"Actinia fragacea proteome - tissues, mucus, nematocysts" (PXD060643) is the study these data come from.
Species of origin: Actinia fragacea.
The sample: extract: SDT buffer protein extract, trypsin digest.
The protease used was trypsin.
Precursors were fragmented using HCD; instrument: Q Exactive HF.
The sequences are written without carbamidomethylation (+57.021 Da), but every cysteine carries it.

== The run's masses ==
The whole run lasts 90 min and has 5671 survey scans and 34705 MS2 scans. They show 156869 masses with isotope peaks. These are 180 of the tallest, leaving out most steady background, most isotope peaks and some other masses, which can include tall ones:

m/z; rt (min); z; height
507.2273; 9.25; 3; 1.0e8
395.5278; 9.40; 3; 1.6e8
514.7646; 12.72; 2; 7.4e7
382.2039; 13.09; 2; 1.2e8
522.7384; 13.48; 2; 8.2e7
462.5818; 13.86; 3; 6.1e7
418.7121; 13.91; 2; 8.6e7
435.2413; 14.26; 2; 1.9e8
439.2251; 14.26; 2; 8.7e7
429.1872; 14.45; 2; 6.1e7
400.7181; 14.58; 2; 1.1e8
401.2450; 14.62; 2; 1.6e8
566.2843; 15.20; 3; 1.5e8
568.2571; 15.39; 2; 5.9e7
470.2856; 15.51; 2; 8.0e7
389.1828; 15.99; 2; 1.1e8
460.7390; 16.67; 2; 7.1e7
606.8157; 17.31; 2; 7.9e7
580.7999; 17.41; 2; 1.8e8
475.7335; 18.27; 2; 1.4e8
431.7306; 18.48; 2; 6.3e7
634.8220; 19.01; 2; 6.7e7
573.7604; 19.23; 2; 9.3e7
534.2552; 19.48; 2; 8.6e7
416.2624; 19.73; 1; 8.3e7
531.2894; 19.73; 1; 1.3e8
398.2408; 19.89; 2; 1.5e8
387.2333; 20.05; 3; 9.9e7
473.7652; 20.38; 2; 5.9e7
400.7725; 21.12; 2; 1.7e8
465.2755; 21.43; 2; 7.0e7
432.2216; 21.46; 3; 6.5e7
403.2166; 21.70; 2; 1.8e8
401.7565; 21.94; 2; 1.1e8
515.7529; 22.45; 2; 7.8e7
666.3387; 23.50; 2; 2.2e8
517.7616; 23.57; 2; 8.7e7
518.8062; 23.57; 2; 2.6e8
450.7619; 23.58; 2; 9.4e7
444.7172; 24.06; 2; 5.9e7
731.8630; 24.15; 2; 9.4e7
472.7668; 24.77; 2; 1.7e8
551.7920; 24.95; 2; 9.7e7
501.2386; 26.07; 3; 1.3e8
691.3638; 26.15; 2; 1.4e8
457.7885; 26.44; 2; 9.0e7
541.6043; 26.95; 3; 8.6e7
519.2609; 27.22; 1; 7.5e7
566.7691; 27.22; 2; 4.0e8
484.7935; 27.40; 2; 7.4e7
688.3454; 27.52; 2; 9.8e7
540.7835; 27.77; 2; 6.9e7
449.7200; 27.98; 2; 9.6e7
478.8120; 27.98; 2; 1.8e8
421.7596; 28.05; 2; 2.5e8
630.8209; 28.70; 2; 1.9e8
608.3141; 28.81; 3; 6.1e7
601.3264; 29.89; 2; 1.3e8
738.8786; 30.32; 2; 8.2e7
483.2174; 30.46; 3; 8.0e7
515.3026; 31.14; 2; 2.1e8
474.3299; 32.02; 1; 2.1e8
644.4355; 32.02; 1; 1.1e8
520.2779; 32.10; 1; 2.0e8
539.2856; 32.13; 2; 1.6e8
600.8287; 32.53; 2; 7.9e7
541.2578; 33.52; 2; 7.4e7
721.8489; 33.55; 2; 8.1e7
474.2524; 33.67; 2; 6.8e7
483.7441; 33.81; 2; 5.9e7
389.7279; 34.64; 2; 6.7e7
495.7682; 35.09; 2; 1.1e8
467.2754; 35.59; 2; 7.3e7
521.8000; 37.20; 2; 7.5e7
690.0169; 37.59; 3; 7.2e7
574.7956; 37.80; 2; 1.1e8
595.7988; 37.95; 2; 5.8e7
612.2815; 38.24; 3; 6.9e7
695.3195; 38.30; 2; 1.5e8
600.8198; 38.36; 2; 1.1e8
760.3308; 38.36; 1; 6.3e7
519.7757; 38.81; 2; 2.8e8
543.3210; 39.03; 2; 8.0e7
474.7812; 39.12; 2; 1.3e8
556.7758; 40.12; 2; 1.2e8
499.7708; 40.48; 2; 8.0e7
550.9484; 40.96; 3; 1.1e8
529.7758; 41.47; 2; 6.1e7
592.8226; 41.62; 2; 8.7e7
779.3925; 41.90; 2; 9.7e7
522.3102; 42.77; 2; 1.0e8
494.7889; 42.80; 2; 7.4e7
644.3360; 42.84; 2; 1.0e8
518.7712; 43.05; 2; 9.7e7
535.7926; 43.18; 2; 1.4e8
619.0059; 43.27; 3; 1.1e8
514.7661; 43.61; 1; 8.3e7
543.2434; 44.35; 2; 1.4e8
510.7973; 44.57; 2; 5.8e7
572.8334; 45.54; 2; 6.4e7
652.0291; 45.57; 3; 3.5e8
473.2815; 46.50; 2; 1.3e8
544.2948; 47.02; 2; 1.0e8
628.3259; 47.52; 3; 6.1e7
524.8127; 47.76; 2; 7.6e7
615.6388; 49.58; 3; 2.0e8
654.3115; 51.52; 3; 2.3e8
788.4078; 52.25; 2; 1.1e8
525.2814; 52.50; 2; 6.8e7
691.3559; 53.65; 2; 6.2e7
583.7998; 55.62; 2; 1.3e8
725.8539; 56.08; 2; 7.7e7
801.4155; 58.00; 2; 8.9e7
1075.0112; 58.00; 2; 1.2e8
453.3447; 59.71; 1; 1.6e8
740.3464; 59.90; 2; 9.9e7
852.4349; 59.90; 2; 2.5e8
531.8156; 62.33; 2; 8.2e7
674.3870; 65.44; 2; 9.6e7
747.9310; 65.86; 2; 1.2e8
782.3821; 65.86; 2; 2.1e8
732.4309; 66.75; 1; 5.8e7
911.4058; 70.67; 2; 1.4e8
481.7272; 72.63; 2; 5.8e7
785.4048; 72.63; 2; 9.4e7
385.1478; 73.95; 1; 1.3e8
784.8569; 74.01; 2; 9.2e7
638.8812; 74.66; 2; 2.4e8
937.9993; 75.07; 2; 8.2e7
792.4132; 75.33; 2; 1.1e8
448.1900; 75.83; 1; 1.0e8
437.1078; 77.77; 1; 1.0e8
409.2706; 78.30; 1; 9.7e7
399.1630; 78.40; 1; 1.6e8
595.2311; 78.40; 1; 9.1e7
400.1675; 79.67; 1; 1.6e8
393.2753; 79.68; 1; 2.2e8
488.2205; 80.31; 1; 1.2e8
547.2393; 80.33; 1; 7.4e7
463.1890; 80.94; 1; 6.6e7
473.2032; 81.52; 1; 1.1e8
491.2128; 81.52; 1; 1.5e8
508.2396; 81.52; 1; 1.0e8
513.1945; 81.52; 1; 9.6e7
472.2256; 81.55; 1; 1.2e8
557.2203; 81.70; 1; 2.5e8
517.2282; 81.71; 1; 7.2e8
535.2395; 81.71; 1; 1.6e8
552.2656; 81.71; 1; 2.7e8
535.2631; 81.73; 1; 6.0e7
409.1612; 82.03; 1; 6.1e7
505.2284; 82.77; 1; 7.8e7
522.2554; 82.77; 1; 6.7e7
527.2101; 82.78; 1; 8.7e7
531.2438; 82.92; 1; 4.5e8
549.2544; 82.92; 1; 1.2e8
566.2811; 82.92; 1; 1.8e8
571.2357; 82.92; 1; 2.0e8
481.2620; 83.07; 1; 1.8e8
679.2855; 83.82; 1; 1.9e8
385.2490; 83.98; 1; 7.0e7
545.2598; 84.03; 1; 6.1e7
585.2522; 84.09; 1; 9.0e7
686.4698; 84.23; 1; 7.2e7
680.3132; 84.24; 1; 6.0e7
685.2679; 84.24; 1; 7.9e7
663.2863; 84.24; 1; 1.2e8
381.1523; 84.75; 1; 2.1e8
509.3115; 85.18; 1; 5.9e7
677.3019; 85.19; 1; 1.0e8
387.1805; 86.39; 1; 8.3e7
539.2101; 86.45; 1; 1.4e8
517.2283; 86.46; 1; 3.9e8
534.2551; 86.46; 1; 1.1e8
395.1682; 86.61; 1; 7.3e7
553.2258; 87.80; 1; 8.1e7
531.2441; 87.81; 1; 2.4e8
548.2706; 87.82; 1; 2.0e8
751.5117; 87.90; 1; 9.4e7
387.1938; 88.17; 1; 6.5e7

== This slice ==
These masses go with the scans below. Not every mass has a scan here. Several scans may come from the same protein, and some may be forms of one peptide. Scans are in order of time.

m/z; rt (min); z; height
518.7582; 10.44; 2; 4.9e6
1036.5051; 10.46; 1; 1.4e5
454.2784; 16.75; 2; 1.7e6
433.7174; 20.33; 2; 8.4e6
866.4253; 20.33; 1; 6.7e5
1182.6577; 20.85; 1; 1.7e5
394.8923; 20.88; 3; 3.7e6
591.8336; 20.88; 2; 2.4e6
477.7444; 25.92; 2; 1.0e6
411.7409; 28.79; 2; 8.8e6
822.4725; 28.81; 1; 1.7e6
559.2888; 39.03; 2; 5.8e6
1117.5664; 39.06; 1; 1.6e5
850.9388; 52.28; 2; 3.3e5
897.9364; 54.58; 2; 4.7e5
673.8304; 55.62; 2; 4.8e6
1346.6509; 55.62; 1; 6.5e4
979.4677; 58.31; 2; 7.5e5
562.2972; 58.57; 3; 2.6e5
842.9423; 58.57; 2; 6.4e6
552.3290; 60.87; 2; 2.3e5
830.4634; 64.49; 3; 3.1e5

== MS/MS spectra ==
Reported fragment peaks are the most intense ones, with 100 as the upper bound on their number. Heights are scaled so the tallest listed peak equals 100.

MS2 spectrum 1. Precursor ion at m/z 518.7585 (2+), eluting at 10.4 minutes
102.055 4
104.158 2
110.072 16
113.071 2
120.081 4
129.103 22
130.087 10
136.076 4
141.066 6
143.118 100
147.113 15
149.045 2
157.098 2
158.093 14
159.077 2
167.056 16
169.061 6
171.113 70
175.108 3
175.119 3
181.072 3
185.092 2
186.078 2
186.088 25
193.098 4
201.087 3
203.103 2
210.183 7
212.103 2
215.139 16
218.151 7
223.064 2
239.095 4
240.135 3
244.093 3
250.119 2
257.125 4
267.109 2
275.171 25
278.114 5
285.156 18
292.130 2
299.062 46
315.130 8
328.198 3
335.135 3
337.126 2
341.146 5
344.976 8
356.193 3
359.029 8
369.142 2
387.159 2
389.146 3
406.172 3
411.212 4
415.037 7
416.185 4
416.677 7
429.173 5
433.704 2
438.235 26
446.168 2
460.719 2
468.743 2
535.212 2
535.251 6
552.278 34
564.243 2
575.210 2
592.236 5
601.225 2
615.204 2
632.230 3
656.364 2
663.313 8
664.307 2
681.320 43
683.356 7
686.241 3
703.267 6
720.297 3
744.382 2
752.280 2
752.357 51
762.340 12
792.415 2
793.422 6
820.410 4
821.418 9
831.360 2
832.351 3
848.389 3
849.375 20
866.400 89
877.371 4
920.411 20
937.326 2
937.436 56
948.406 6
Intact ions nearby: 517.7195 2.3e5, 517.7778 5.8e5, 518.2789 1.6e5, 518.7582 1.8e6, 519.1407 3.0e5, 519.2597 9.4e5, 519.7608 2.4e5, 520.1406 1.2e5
First choice: VANAENYGAK, secure
From: glutamate carboxypeptidase II (LOC116305801, A0A6P8IWW8, Actinia tenebrosa)
Fragment matches:
102.06 → imm(E)
129.10 → y1-H2O
130.09 → y1-NH3
136.08 → imm(Y)
143.12 → a2
147.11 → y1
158.09 → int. AN-CO
171.11 → b2
186.09 → int. AN
201.09 → int. AE
218.15 → y2
244.09 → int. EN
250.12 → int. NY-CO
257.13 → int. ANA
275.17 → y3
278.11 → int. NY
285.16 → b3
292.13 → int. YGA
315.13 → int. NAE
328.20 → a4
335.14 → int. NYG
356.19 → b4
406.17 → int. NYGA
429.17 → int. NAEN
433.70 → y8^2
438.24 → y4
535.25 → y5-NH3
552.28 → y5
663.31 → y6-H2O
681.32 → y6
752.36 → y7
762.34 → b7
848.39 → y8-H2O
849.38 → y8-NH3
866.40 → y8
920.41 → y9-NH3
937.44 → y9

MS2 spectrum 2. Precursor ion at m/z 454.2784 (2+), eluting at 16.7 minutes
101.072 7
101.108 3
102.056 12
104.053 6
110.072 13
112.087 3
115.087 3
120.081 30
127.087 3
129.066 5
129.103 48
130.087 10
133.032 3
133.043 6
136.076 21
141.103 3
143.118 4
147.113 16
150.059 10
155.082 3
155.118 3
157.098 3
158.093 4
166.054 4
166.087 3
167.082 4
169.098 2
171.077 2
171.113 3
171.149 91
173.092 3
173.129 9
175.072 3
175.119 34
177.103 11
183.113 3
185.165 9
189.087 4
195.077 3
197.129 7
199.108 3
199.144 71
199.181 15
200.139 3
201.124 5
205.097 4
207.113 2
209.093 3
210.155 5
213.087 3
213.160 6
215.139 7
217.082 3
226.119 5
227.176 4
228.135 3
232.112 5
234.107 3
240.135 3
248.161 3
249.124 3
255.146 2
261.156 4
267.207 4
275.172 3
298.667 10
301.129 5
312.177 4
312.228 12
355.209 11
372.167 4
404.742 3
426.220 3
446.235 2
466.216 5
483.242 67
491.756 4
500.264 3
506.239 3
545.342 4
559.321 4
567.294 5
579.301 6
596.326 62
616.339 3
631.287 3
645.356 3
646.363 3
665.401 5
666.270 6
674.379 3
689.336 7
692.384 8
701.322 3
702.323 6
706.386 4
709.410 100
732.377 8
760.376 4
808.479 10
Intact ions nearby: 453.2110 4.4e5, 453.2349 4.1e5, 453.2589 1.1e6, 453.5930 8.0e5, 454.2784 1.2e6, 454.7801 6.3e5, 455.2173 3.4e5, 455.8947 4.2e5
First choice: VVLLGNHR, secure
From: glutamate carboxypeptidase II (LOC116305801, A0A6P8IWW8, Actinia tenebrosa)
Fragment matches:
110.07 → imm(H)
112.09 → imm(R-NH3)
143.12 → int. LG-CO
158.09 → y1-NH3
171.11 → int. LG
171.15 → a2
175.12 → y1
185.17 → int. VL-CO
199.14 → b2
199.18 → int. LL-CO
213.16 → int. VL
227.18 → int. LL
298.67 → y5^2
312.18 → y2
312.23 → b3
355.21 → y6^2
404.74 → y7^2
426.22 → y3
466.22 → y4-NH3
483.24 → y4
579.30 → y5-NH3
596.33 → y5
692.38 → y6-NH3
709.41 → y6
808.48 → y7

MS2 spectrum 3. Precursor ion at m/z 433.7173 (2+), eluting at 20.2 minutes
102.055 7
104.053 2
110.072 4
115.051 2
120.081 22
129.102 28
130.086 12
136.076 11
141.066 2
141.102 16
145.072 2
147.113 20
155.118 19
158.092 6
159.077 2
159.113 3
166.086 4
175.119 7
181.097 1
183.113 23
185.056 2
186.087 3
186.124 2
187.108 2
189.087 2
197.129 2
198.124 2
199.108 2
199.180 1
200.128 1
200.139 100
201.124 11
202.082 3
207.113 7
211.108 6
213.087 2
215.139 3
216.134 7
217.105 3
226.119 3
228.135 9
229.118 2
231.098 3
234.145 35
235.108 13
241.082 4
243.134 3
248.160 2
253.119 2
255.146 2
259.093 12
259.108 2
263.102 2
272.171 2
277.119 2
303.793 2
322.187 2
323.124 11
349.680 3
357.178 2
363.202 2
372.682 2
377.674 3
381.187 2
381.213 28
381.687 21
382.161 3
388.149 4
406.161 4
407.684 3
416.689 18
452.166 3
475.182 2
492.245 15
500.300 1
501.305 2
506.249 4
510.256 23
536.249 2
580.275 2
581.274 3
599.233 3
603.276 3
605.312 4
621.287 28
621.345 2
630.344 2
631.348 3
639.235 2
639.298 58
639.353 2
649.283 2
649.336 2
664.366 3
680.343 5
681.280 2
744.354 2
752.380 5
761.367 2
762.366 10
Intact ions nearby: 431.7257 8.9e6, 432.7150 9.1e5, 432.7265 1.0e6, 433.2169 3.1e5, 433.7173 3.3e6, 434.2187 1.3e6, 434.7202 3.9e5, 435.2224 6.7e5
First choice: NIEEFSK, secure
From: glutamate carboxypeptidase II (LOC116305801, A0A6P8IWW8, Actinia tenebrosa)
Fragment matches:
102.06 → imm(E)
120.08 → imm(F)
129.10 → y1-H2O
130.09 → y1-NH3
147.11 → y1
200.14 → a2
207.11 → int. FS-CO
211.11 → b2-NH3
215.14 → int. IE-CO
216.13 → y2-H2O
228.14 → b2
231.10 → int. EE-CO
234.15 → y2
235.11 → int. FS
241.08 → int. EE-H2O
243.13 → int. IE
259.09 → int. EE
259.11 → int. EF-H2O
277.12 → int. EF
357.18 → b3
363.20 → y3-H2O
381.21 → y3
388.15 → int. EEF-H2O
406.16 → int. EEF
492.25 → y4-H2O
510.26 → y4
621.29 → y5-H2O
639.30 → y5
752.38 → y6

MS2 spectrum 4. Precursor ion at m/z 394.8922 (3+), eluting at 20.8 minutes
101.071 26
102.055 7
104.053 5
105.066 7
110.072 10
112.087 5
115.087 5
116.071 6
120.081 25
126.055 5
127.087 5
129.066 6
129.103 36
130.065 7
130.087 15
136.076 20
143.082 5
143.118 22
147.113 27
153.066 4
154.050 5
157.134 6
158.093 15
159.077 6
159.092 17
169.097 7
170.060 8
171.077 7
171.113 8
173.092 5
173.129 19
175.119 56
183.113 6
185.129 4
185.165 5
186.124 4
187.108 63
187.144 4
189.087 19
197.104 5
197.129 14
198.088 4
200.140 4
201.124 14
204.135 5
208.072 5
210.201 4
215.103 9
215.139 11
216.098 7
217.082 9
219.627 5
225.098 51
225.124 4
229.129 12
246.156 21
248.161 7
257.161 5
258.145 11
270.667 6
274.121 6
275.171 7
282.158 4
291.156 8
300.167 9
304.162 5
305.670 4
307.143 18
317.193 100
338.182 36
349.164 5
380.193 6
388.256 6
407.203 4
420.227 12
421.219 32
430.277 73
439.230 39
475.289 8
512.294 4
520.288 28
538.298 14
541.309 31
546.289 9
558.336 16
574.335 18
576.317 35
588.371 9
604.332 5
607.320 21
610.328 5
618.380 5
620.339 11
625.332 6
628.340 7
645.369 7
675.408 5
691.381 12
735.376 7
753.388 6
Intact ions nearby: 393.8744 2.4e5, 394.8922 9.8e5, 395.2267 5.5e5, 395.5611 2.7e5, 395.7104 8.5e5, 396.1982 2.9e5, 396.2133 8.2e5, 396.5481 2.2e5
First choice: SHLTVSQIAAR, secure
From: glutamate carboxypeptidase II (LOC116305801, A0A6P8IWW8, Actinia tenebrosa)
Fragment matches:
101.07 → imm(Q)
110.07 → imm(H)
112.09 → imm(R-NH3)
115.09 → int. AA-CO
143.08 → int. AA
157.13 → int. IA-CO
158.09 → y1-NH3
169.10 → int. VS-H2O
173.13 → int. TV-CO
175.12 → y1
183.11 → int. TV-H2O
185.13 → int. IA
187.11 → int. VS
187.14 → int. LT-CO
197.10 → a2
197.13 → int. LT-H2O
198.09 → int. SQ-H2O
201.12 → int. TV
215.14 → int. LT
216.10 → int. SQ
225.10 → b2
229.13 → y2-NH3
246.16 → y2
300.17 → y3-NH3
304.16 → b6-H2O^2
317.19 → y3
338.18 → b3
421.22 → b4-H2O
430.28 → y4
439.23 → b4
520.29 → b5-H2O
538.30 → b5
541.31 → y5-NH3
558.34 → y5
607.32 → b6-H2O
625.33 → b6
628.34 → y6-NH3
645.37 → y6
735.38 → b7-H2O
753.39 → b7

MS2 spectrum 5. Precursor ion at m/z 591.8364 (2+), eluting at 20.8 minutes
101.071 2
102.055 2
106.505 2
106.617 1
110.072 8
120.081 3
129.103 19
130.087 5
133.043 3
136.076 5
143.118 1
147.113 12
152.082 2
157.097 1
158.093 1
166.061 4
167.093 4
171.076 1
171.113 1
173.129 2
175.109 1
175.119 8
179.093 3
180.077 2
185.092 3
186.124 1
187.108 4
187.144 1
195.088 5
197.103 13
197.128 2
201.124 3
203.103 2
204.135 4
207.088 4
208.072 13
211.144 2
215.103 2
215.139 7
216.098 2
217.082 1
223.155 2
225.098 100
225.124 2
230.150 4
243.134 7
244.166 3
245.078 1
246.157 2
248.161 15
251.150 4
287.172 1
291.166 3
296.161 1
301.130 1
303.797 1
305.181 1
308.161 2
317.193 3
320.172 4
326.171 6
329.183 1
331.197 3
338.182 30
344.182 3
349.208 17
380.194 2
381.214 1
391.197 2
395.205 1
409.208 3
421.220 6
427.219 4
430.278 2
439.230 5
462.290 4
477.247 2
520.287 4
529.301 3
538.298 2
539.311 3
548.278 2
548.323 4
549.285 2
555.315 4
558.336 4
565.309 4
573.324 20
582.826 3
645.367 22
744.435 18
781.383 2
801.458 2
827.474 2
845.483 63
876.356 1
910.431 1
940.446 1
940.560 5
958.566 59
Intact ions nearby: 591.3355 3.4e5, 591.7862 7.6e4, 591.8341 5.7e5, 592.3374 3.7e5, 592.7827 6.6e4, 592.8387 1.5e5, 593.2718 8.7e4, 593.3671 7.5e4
Same neutral mass as scan 4, at another charge and at about the same time. Recurring here: scan 4's b4, b5, y1, y2, y3, y4, y5 and y6.
First choice: SHLTVSQIAAR, secure
From: glutamate carboxypeptidase II (LOC116305801, A0A6P8IWW8, Actinia tenebrosa)
Fragment matches:
101.07 → imm(Q)
110.07 → imm(H)
158.09 → y1-NH3
173.13 → int. TV-CO
175.12 → y1
187.11 → int. VS
187.14 → int. LT-CO
197.10 → a2
197.13 → int. LT-H2O
201.12 → int. TV
207.09 → b2-H2O
215.14 → int. LT
216.10 → int. SQ
223.16 → int. HL-CO
225.10 → b2
246.16 → y2
251.15 → int. HL
317.19 → y3
320.17 → b3-H2O
329.18 → int. SQI
338.18 → b3
421.22 → b4-H2O
430.28 → y4
439.23 → b4
520.29 → b5-H2O
538.30 → b5
539.31 → y10-H2O^2
548.32 → y10^2
558.34 → y5
582.83 → precursor-H2O^2
645.37 → y6
744.44 → y7
827.47 → y8-H2O
845.48 → y8
940.56 → y9-H2O
958.57 → y9

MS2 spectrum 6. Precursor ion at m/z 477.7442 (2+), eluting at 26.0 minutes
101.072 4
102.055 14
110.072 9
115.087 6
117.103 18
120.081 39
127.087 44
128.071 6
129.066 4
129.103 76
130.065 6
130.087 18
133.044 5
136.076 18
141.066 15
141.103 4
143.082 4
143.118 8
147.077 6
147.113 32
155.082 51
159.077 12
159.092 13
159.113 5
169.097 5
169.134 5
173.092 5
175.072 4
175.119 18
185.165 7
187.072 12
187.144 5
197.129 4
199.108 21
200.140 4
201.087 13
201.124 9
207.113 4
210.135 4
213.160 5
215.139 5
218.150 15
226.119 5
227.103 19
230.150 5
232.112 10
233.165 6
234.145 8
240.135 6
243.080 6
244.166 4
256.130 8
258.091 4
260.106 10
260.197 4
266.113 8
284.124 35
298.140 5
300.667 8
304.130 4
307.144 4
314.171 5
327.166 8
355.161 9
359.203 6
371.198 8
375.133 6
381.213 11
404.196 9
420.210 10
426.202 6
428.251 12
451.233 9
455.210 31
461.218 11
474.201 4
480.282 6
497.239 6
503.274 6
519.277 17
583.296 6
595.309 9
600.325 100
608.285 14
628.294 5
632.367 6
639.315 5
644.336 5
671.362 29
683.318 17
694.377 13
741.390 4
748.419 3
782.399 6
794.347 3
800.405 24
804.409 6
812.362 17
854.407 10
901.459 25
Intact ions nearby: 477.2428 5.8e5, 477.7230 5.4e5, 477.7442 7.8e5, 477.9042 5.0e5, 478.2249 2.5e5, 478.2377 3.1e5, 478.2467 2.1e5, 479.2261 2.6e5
First choice: GPEAPAAWR, secure
From: glutamate carboxypeptidase II (LOC116305801, A0A6P8IWW8, Actinia tenebrosa)
Fragment matches:
102.06 → imm(E)
127.09 → a2
155.08 → b2
159.09 → imm(W)
175.12 → y1
240.14 → int. APA
256.13 → a3
266.11 → b3-H2O
284.12 → b3
298.14 → int. PEA
300.67 → y5^2
327.17 → a4
355.16 → b4
503.27 → y4
583.30 → y5-NH3
600.33 → y5
671.36 → y6
782.40 → y7-H2O
800.41 → y7

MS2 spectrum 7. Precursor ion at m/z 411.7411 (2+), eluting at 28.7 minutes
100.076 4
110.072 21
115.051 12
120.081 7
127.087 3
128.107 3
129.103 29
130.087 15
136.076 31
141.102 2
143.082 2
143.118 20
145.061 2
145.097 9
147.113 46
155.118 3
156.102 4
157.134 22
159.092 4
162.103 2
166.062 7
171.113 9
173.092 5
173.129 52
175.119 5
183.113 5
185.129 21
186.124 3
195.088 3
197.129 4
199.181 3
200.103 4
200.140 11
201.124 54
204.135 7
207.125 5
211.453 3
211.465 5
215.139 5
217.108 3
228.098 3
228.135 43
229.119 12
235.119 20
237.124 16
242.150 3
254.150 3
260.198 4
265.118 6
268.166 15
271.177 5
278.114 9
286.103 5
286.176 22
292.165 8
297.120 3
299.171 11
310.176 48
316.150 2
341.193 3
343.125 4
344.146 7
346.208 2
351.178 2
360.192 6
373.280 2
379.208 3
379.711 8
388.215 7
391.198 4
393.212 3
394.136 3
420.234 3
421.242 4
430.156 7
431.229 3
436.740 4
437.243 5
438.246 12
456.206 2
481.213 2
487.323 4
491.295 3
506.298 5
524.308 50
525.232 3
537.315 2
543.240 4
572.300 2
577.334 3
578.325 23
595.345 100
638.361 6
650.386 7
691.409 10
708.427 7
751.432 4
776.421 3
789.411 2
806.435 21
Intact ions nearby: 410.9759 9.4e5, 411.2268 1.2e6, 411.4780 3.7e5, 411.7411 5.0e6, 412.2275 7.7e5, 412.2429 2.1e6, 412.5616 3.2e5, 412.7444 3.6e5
First choice: GGLAITYK, probable
From: glutamate carboxypeptidase II (LOC116305801, A0A6P8IWW8, Actinia tenebrosa)
Fragment matches:
115.05 → b2
129.10 → y1-H2O
130.09 → y1-NH3
136.08 → imm(Y)
143.12 → int. GL-CO
147.11 → y1
157.13 → int. LA-CO
171.11 → int. GL
185.13 → int. LA
197.13 → int. IT-H2O
200.14 → a3
215.14 → int. IT
228.14 → b3
237.12 → int. TY-CO
242.15 → int. GLA
265.12 → int. TY
268.17 → int. AIT-H2O
271.18 → a4
286.18 → int. AIT
292.17 → y2-H2O
299.17 → b4
310.18 → y2
346.21 → y6-NH3^2
393.21 → y3-H2O
506.30 → y4-H2O
524.31 → y4
577.33 → y5-H2O
595.35 → y5
691.41 → y6-NH3
708.43 → y6

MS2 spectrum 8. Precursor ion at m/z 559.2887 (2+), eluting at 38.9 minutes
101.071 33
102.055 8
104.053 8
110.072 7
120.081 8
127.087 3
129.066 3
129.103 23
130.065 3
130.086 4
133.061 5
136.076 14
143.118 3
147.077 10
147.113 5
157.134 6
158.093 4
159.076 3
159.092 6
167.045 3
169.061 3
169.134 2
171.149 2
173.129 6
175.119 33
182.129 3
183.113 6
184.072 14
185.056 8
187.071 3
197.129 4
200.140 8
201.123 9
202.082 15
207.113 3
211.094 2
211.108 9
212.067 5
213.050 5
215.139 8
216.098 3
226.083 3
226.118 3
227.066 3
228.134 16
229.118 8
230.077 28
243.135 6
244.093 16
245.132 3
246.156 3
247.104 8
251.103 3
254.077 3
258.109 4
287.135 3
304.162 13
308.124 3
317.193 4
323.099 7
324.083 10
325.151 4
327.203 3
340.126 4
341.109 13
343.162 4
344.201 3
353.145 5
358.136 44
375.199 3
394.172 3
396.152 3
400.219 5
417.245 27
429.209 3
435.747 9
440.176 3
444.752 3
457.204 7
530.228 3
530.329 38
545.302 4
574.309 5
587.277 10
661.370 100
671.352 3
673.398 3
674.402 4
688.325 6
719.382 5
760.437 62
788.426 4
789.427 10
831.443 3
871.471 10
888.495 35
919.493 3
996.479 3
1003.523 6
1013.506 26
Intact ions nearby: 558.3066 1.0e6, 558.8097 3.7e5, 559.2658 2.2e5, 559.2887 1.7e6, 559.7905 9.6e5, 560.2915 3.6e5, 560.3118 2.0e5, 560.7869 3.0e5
First choice: NDQVMLLER, secure
From: glutamate carboxypeptidase II (LOC116305801, A0A6P8IWW8, Actinia tenebrosa)
Fragment matches:
101.07 → imm(Q)
102.06 → imm(E)
104.05 → imm(M)
158.09 → y1-NH3
175.12 → y1
200.14 → int. QV-CO
202.08 → a2
212.07 → b2-H2O
213.05 → b2-NH3
215.14 → int. LE-CO
216.10 → int. DQ-CO
228.13 → int. QV
230.08 → b2
243.14 → int. LE
244.09 → int. DQ
245.13 → int. ML
287.14 → y2-NH3
304.16 → y2
340.13 → b3-H2O
341.11 → b3-NH3
343.16 → int. DQV
344.20 → int. VML
358.14 → b3
400.22 → y3-NH3
417.25 → y3
429.21 → a4
435.75 → y7-H2O^2
440.18 → b4-NH3
444.75 → y7^2
457.20 → b4
530.33 → y4
661.37 → y5
760.44 → y6
871.47 → y7-NH3
888.50 → y7
1003.52 → y8

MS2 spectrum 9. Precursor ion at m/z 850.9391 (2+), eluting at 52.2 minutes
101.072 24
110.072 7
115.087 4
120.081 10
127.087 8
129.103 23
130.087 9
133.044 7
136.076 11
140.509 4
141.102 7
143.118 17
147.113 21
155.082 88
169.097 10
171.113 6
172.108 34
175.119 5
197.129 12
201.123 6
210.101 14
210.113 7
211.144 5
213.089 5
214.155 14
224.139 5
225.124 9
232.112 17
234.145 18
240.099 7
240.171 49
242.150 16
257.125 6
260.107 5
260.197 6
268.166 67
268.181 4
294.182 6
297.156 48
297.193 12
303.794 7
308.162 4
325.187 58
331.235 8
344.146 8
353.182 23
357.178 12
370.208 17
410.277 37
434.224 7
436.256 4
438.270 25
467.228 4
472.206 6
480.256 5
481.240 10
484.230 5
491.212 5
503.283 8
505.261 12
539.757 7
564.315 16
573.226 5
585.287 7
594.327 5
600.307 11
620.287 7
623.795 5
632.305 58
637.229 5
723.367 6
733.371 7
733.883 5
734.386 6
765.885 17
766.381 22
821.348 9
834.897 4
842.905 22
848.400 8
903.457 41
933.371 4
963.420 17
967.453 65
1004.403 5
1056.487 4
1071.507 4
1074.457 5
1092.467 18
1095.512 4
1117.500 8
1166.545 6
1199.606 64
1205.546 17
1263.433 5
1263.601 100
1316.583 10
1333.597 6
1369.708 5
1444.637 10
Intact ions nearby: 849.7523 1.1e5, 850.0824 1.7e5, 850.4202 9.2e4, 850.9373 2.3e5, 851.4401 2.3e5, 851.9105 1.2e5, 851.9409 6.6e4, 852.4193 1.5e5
First choice: GIPGIPAQPM[Oxidation]GYGDAIK, secure
From: glutamate carboxypeptidase II (LOC116305801, A0A6P8IWW8, Actinia tenebrosa)
Fragment matches:
101.07 → imm(Q)
129.10 → y1-H2O
130.09 → y1-NH3
136.08 → imm(Y)
143.12 → a2
147.11 → y1
171.11 → b2
240.17 → a3
260.20 → y2
268.17 → b3
297.16 → int. PAQ
297.19 → a4
325.19 → b4
331.24 → y3
357.18 → int. GDAI
410.28 → a5
436.26 → int. PGIPA
438.27 → b5
484.23 → y9^2
503.28 → y5
564.32 → int. PGIPAQ
600.31 → y12-CH4SO^2
623.80 → y12-NH3^2
632.31 → y12^2
637.23 → int. PM[Oxidation]GYGD
723.37 → y7
733.88 → y15-CH4SO^2
734.39 → y15-CH4SO^2 iso1
765.89 → y15^2
766.38 → y15^2 iso1
903.46 → y9-CH4SO
967.45 → y9
1095.51 → y10
1166.55 → y11
1199.61 → y12-CH4SO
1263.60 → y12
1369.71 → y14-CH4SO
Probable second peptide in the scan: QLQQLEDDLDAAESK, charge 2, m/z 851.91; its peaks: y2 234.15, b2 242.15, b3 370.21, y4 434.22, y5 505.26, y6 620.29, y7 733.37, y8 848.40, y10 1092.47, y11 1205.55

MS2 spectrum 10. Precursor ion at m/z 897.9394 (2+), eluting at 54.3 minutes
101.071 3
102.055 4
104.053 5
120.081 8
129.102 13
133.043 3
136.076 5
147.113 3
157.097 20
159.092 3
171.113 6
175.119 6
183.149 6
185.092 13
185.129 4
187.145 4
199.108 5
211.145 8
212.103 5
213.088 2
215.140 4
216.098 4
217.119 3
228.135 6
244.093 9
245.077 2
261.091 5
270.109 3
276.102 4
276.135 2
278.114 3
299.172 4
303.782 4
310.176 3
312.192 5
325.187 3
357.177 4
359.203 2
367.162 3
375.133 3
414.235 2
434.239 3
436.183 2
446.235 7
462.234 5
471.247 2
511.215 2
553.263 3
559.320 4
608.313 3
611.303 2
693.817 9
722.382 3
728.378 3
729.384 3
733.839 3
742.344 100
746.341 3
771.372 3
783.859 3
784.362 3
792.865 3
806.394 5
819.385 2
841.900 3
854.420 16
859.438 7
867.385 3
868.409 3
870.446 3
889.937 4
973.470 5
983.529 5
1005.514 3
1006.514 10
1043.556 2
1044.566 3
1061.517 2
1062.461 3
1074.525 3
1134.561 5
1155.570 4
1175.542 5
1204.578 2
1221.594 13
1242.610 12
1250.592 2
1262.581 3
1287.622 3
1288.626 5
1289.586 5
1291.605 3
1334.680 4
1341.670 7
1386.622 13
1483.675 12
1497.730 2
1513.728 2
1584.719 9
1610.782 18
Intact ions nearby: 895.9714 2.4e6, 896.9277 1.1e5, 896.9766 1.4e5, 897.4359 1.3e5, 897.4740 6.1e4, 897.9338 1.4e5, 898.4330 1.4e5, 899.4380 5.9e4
First choice: SPPGDVSGDLVYVNYGR, secure
From: glutamate carboxypeptidase II (LOC116305801, A0A6P8IWW8, Actinia tenebrosa)
Fragment matches:
136.08 → imm(Y)
157.10 → a2
175.12 → y1
185.09 → b2
270.11 → int. PGD
367.16 → int. PPGD
436.18 → b5-H2O
553.26 → b6
608.31 → y5
771.37 → y6
854.42 → y16^2
870.45 → y7
983.53 → y8
1155.57 → y10
1242.61 → y11
1341.67 → y12
1513.73 → y14
1610.78 → y15

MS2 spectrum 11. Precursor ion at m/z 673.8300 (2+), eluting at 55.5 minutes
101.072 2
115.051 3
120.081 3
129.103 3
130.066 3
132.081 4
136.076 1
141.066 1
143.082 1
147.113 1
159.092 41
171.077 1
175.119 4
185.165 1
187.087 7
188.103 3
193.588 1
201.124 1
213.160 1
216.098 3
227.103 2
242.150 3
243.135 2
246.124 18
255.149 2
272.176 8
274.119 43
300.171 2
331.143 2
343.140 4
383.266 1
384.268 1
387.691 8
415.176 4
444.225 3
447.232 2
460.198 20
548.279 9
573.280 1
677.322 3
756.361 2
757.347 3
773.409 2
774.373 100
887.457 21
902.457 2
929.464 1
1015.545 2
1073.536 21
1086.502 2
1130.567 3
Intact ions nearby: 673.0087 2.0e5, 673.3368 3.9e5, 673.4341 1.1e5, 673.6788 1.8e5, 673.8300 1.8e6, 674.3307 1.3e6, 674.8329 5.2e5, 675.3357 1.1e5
First choice: SWWLPETGSQR, secure
From: glutamate carboxypeptidase II (LOC116305801, A0A6P8IWW8, Actinia tenebrosa)
Fragment matches:
101.07 → imm(Q)
159.09 → imm(W)
175.12 → y1
188.10 → int. SQ-CO
216.10 → int. SQ
227.10 → int. PE
246.12 → a2
272.18 → int. WL-CO
274.12 → b2
300.17 → int. WL
387.69 → y7^2
447.23 → y4
460.20 → b3
548.28 → y5
573.28 → b4
677.32 → y6
756.36 → y7-H2O
757.35 → y7-NH3
774.37 → y7
887.46 → y8
1073.54 → y9

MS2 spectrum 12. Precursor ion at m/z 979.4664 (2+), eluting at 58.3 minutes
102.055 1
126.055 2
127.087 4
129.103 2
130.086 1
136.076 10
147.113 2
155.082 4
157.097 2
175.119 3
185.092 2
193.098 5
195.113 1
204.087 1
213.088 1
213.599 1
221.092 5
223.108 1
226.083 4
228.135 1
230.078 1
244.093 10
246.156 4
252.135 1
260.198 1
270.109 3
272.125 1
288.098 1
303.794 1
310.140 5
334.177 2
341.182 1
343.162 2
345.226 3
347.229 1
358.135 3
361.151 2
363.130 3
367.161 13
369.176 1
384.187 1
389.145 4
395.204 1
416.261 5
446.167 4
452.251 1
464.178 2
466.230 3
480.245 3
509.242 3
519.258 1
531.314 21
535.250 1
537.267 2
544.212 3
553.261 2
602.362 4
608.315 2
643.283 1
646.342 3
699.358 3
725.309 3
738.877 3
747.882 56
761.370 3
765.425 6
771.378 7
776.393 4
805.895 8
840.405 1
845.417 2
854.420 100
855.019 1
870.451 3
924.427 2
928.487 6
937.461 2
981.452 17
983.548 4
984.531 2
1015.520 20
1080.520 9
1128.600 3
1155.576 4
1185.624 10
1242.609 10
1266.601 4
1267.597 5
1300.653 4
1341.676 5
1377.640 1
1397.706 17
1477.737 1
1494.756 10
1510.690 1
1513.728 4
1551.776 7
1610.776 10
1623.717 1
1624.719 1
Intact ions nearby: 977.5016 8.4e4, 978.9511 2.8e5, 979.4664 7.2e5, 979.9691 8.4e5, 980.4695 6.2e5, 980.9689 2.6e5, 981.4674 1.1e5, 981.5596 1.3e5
Compared with scan 10, this peptide measures about 163.05 Da heavier. The peaks in common include that scan's y6, y7, y10, y11, y12, y14, y15 and y16^2.
First choice: YSPPGDVSGDLVYVNYGR, secure
From: glutamate carboxypeptidase II (LOC116305801, A0A6P8IWW8, Actinia tenebrosa)
Fragment matches:
136.08 → imm(Y)
175.12 → y1
223.11 → a2
252.14 → int. PPG
270.11 → int. PGD
272.13 → int. GDV
367.16 → int. PPGD
369.18 → int. PGDV
395.20 → y3
466.23 → int. PPGDV
509.24 → y4
553.26 → int. PPGDVS
608.32 → y5
771.38 → y6
805.90 → y15^2
845.42 → y16-H2O^2
854.42 → y16^2
870.45 → y7
1155.58 → y10
1242.61 → y11
1341.68 → y12
1513.73 → y14
1610.78 → y15

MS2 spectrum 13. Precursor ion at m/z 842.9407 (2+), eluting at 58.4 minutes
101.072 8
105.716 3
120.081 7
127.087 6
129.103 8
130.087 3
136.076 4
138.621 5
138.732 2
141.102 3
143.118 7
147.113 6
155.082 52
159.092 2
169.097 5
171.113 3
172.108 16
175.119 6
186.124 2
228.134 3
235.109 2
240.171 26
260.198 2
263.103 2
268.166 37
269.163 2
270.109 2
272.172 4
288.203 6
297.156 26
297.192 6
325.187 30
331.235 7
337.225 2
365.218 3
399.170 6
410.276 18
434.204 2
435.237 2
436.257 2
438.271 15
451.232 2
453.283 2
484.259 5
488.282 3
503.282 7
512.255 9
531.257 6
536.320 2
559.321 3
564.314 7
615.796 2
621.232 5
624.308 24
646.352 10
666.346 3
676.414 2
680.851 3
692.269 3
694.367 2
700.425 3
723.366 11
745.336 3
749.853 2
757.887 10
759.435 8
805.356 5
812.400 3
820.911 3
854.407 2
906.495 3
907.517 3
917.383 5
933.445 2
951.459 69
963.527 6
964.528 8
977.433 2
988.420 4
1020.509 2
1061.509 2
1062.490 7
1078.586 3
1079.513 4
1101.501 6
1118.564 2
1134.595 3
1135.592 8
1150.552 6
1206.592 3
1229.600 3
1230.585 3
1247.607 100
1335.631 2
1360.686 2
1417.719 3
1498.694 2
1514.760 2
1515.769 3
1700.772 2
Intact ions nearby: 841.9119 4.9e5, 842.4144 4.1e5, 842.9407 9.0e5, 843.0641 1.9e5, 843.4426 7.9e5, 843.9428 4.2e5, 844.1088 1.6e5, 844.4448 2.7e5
Compared with scan 9, this peptide measures about 16.00 Da lighter. Shared peaks include that scan's b3, b4, b5, y1, y2, y3, y5 and y7. Shifted by that mass, divided by the ion's charge: scan 9's y9 to 951.46, y10 to 1079.51, y11 to 1150.55, y12 to 1247.61, y12^2 to 624.31.
First choice: GIPGIPAQPMGYGDAIK, secure
From: glutamate carboxypeptidase II (LOC116305801, A0A6P8IWW8, Actinia tenebrosa)
Fragment matches:
101.07 → imm(Q)
127.09 → int. PG-CO
129.10 → y1-H2O
130.09 → y1-NH3
136.08 → imm(Y)
141.10 → int. PA-CO
143.12 → a2
147.11 → y1
155.08 → int. PG
169.10 → int. PA
171.11 → b2
240.17 → a3
260.20 → y2
268.17 → b3
297.16 → int. PAQ
297.19 → a4
325.19 → b4
331.24 → y3
365.22 → int. PGIP
410.28 → a5
436.26 → int. PGIPA
438.27 → b5
503.28 → y5
531.26 → y10-H2O^2
564.31 → int. PGIPAQ
615.80 → y12-NH3^2
621.23 → int. PMGYGD
624.31 → y12^2
666.35 → y6
680.85 → y13^2
723.37 → y7
757.89 → y15^2
854.41 → y8
933.45 → y9-H2O
951.46 → y9
1061.51 → y10-H2O
1062.49 → y10-NH3
1079.51 → y10
1150.55 → y11
1229.60 → y12-H2O
1230.59 → y12-NH3
1247.61 → y12
1360.69 → y13
1417.72 → y14
1514.76 → y15
1515.77 → y15 iso1
Probable second peptide in the scan: INQNNELAMYEWNDDKLYPR, charge 3, m/z 842.73; its peaks: y1 175.12, b2 228.13, y2 272.17, y3 435.24, y5 676.41, y8 1020.51, y9 1206.59, y10 1335.63, y11 1498.69, y13 1700.77

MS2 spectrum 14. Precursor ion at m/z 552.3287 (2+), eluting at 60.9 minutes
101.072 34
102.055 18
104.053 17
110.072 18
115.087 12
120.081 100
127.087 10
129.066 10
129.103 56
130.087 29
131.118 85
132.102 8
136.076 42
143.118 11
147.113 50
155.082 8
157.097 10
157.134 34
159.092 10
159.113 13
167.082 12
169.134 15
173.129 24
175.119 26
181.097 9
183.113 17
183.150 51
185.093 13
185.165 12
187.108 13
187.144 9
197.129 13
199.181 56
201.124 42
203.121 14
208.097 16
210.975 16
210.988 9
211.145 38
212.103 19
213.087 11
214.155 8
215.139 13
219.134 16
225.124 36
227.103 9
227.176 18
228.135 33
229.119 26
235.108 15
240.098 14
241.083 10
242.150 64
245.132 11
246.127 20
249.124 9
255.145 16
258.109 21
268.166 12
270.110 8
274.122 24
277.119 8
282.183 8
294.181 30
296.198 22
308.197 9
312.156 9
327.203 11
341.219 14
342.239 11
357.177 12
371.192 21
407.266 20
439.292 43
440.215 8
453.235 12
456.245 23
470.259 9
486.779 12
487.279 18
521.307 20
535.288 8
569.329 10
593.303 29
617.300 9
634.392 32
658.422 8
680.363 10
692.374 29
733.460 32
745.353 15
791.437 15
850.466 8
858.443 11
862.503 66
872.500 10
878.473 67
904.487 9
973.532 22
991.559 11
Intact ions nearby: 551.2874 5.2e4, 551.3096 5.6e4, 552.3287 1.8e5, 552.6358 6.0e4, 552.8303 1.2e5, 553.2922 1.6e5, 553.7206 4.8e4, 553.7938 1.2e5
First choice: LQEVLNLFK, secure
From: Inverted formin-2-like (LOC116295681, A0A6P8HVP4, Actinia tenebrosa)
Fragment matches:
101.07 → imm(Q)
102.06 → imm(E)
120.08 → imm(F)
129.10 → y1-H2O
130.09 → y1-NH3
147.11 → y1
214.16 → a2
225.12 → b2-NH3
242.15 → b2
294.18 → y2
327.20 → int. VLN
341.22 → int. LNL
357.18 → int. QEV
371.19 → b3
407.27 → y3
453.24 → b4-NH3
456.25 → int. EVLN
470.26 → b4
486.78 → y8-H2O^2
521.31 → y4
634.39 → y5
680.36 → b6-NH3
733.46 → y6
862.50 → y7
973.53 → y8-NH3

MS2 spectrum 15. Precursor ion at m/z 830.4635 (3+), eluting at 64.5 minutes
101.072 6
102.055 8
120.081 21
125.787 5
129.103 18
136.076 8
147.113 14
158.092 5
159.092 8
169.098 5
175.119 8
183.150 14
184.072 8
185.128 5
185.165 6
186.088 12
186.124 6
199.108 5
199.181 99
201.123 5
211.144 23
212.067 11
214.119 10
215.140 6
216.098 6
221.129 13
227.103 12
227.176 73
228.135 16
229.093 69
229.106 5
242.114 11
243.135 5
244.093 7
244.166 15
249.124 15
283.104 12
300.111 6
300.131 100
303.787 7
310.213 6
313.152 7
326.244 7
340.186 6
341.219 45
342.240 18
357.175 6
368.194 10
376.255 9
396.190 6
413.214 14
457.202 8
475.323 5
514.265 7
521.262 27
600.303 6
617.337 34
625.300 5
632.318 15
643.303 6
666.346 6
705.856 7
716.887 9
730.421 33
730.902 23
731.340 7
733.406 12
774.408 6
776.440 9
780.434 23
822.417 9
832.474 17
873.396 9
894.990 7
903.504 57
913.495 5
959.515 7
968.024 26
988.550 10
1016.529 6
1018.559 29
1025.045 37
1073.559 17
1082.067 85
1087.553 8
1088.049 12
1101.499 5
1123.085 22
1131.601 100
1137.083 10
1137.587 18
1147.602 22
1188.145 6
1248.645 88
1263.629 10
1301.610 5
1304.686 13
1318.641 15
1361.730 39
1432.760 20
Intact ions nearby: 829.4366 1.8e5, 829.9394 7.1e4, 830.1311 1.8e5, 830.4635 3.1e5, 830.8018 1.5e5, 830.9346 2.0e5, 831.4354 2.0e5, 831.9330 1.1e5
First choice: LIVNNQ[Deamidated]FVVRPTYNVIGTINGR picked at isotope +1, favoured; else LIVNN[Deamidated]QFVVRPTYNVIGTINGR picked at isotope +1, outside chance
From: glutamate carboxypeptidase II (LOC116305801, A0A6P8IWW8, Actinia tenebrosa)
Fragment matches (top candidate):
120.08 → imm(F)
136.08 → imm(Y)
158.09 → y1-NH3
175.12 → y1
186.12 → int. VN-CO
199.11 → int. PT
199.18 → a2
214.12 → int. VN
215.14 → int. TI
216.10 → int. NQ[Deamidated]-CO
227.18 → b2
228.14 → int. IN
229.09 → int. NN
244.09 → int. NQ[Deamidated]
326.24 → b3
457.20 → int. VNNQ[Deamidated]
617.34 → y6
666.35 → b6-NH3
730.42 → y7
730.90 → y13^2
780.43 → y14^2
894.99 → y16-NH3^2
903.50 → y16^2
959.52 → y17-NH3^2
968.02 → y17^2
1016.53 → y18-NH3^2
1025.05 → y18^2
1073.56 → y19-NH3^2
1082.07 → y19^2
1123.09 → y20-NH3^2
1131.60 → y20^2
1188.15 → y21^2
1304.69 → y12

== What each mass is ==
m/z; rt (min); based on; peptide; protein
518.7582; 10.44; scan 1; VANAENYGAK; glutamate carboxypeptidase II (A0A6P8IWW8)
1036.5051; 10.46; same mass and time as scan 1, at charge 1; VANAENYGAK; glutamate carboxypeptidase II (A0A6P8IWW8)
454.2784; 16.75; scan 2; VVLLGNHR; glutamate carboxypeptidase II (A0A6P8IWW8)
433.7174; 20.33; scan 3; NIEEFSK; glutamate carboxypeptidase II (A0A6P8IWW8)
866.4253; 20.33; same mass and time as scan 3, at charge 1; NIEEFSK; glutamate carboxypeptidase II (A0A6P8IWW8)
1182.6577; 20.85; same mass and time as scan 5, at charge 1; SHLTVSQIAAR; glutamate carboxypeptidase II (A0A6P8IWW8)
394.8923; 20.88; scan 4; SHLTVSQIAAR; glutamate carboxypeptidase II (A0A6P8IWW8)
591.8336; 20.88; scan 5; SHLTVSQIAAR; glutamate carboxypeptidase II (A0A6P8IWW8)
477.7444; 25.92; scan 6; GPEAPAAWR; glutamate carboxypeptidase II (A0A6P8IWW8)
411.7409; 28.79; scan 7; GGLAITYK; glutamate carboxypeptidase II (A0A6P8IWW8)
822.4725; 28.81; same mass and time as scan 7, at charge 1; GGLAITYK; glutamate carboxypeptidase II (A0A6P8IWW8)
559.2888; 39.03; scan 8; NDQVMLLER; glutamate carboxypeptidase II (A0A6P8IWW8)
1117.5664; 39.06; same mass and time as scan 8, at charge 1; NDQVMLLER; glutamate carboxypeptidase II (A0A6P8IWW8)
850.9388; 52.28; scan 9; GIPGIPAQPM[Oxidation]GYGDAIK; glutamate carboxypeptidase II (A0A6P8IWW8)
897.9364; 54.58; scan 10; SPPGDVSGDLVYVNYGR; glutamate carboxypeptidase II (A0A6P8IWW8)
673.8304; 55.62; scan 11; SWWLPETGSQR; glutamate carboxypeptidase II (A0A6P8IWW8)
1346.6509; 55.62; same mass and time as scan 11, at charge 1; SWWLPETGSQR; glutamate carboxypeptidase II (A0A6P8IWW8)
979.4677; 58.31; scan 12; YSPPGDVSGDLVYVNYGR; glutamate carboxypeptidase II (A0A6P8IWW8)
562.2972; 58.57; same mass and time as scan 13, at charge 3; GIPGIPAQPMGYGDAIK; glutamate carboxypeptidase II (A0A6P8IWW8)
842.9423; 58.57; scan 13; GIPGIPAQPMGYGDAIK; glutamate carboxypeptidase II (A0A6P8IWW8)
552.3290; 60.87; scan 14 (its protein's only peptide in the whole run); LQEVLNLFK; Inverted formin-2-like (A0A6P8HVP4) (rests on one peptide)
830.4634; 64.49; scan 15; LIVNNQ[Deamidated]FVVRPTYNVIGTINGR picked at isotope +1 (uncertain); glutamate carboxypeptidase II (A0A6P8IWW8)

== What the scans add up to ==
- Scans 1, 2, 3, 4, 5, 6, 7, 8, 9, 10, 11, 12, 13 and 15: 12 peptides of glutamate carboxypeptidase II (LOC116305801, A0A6P8IWW8, Actinia tenebrosa). These scans cover residues 84-90, 179-196, 228-237, 260-270, 301-317, 324-340, 354-375, 381-388, 575-585 and 666-674 of its 747 residues.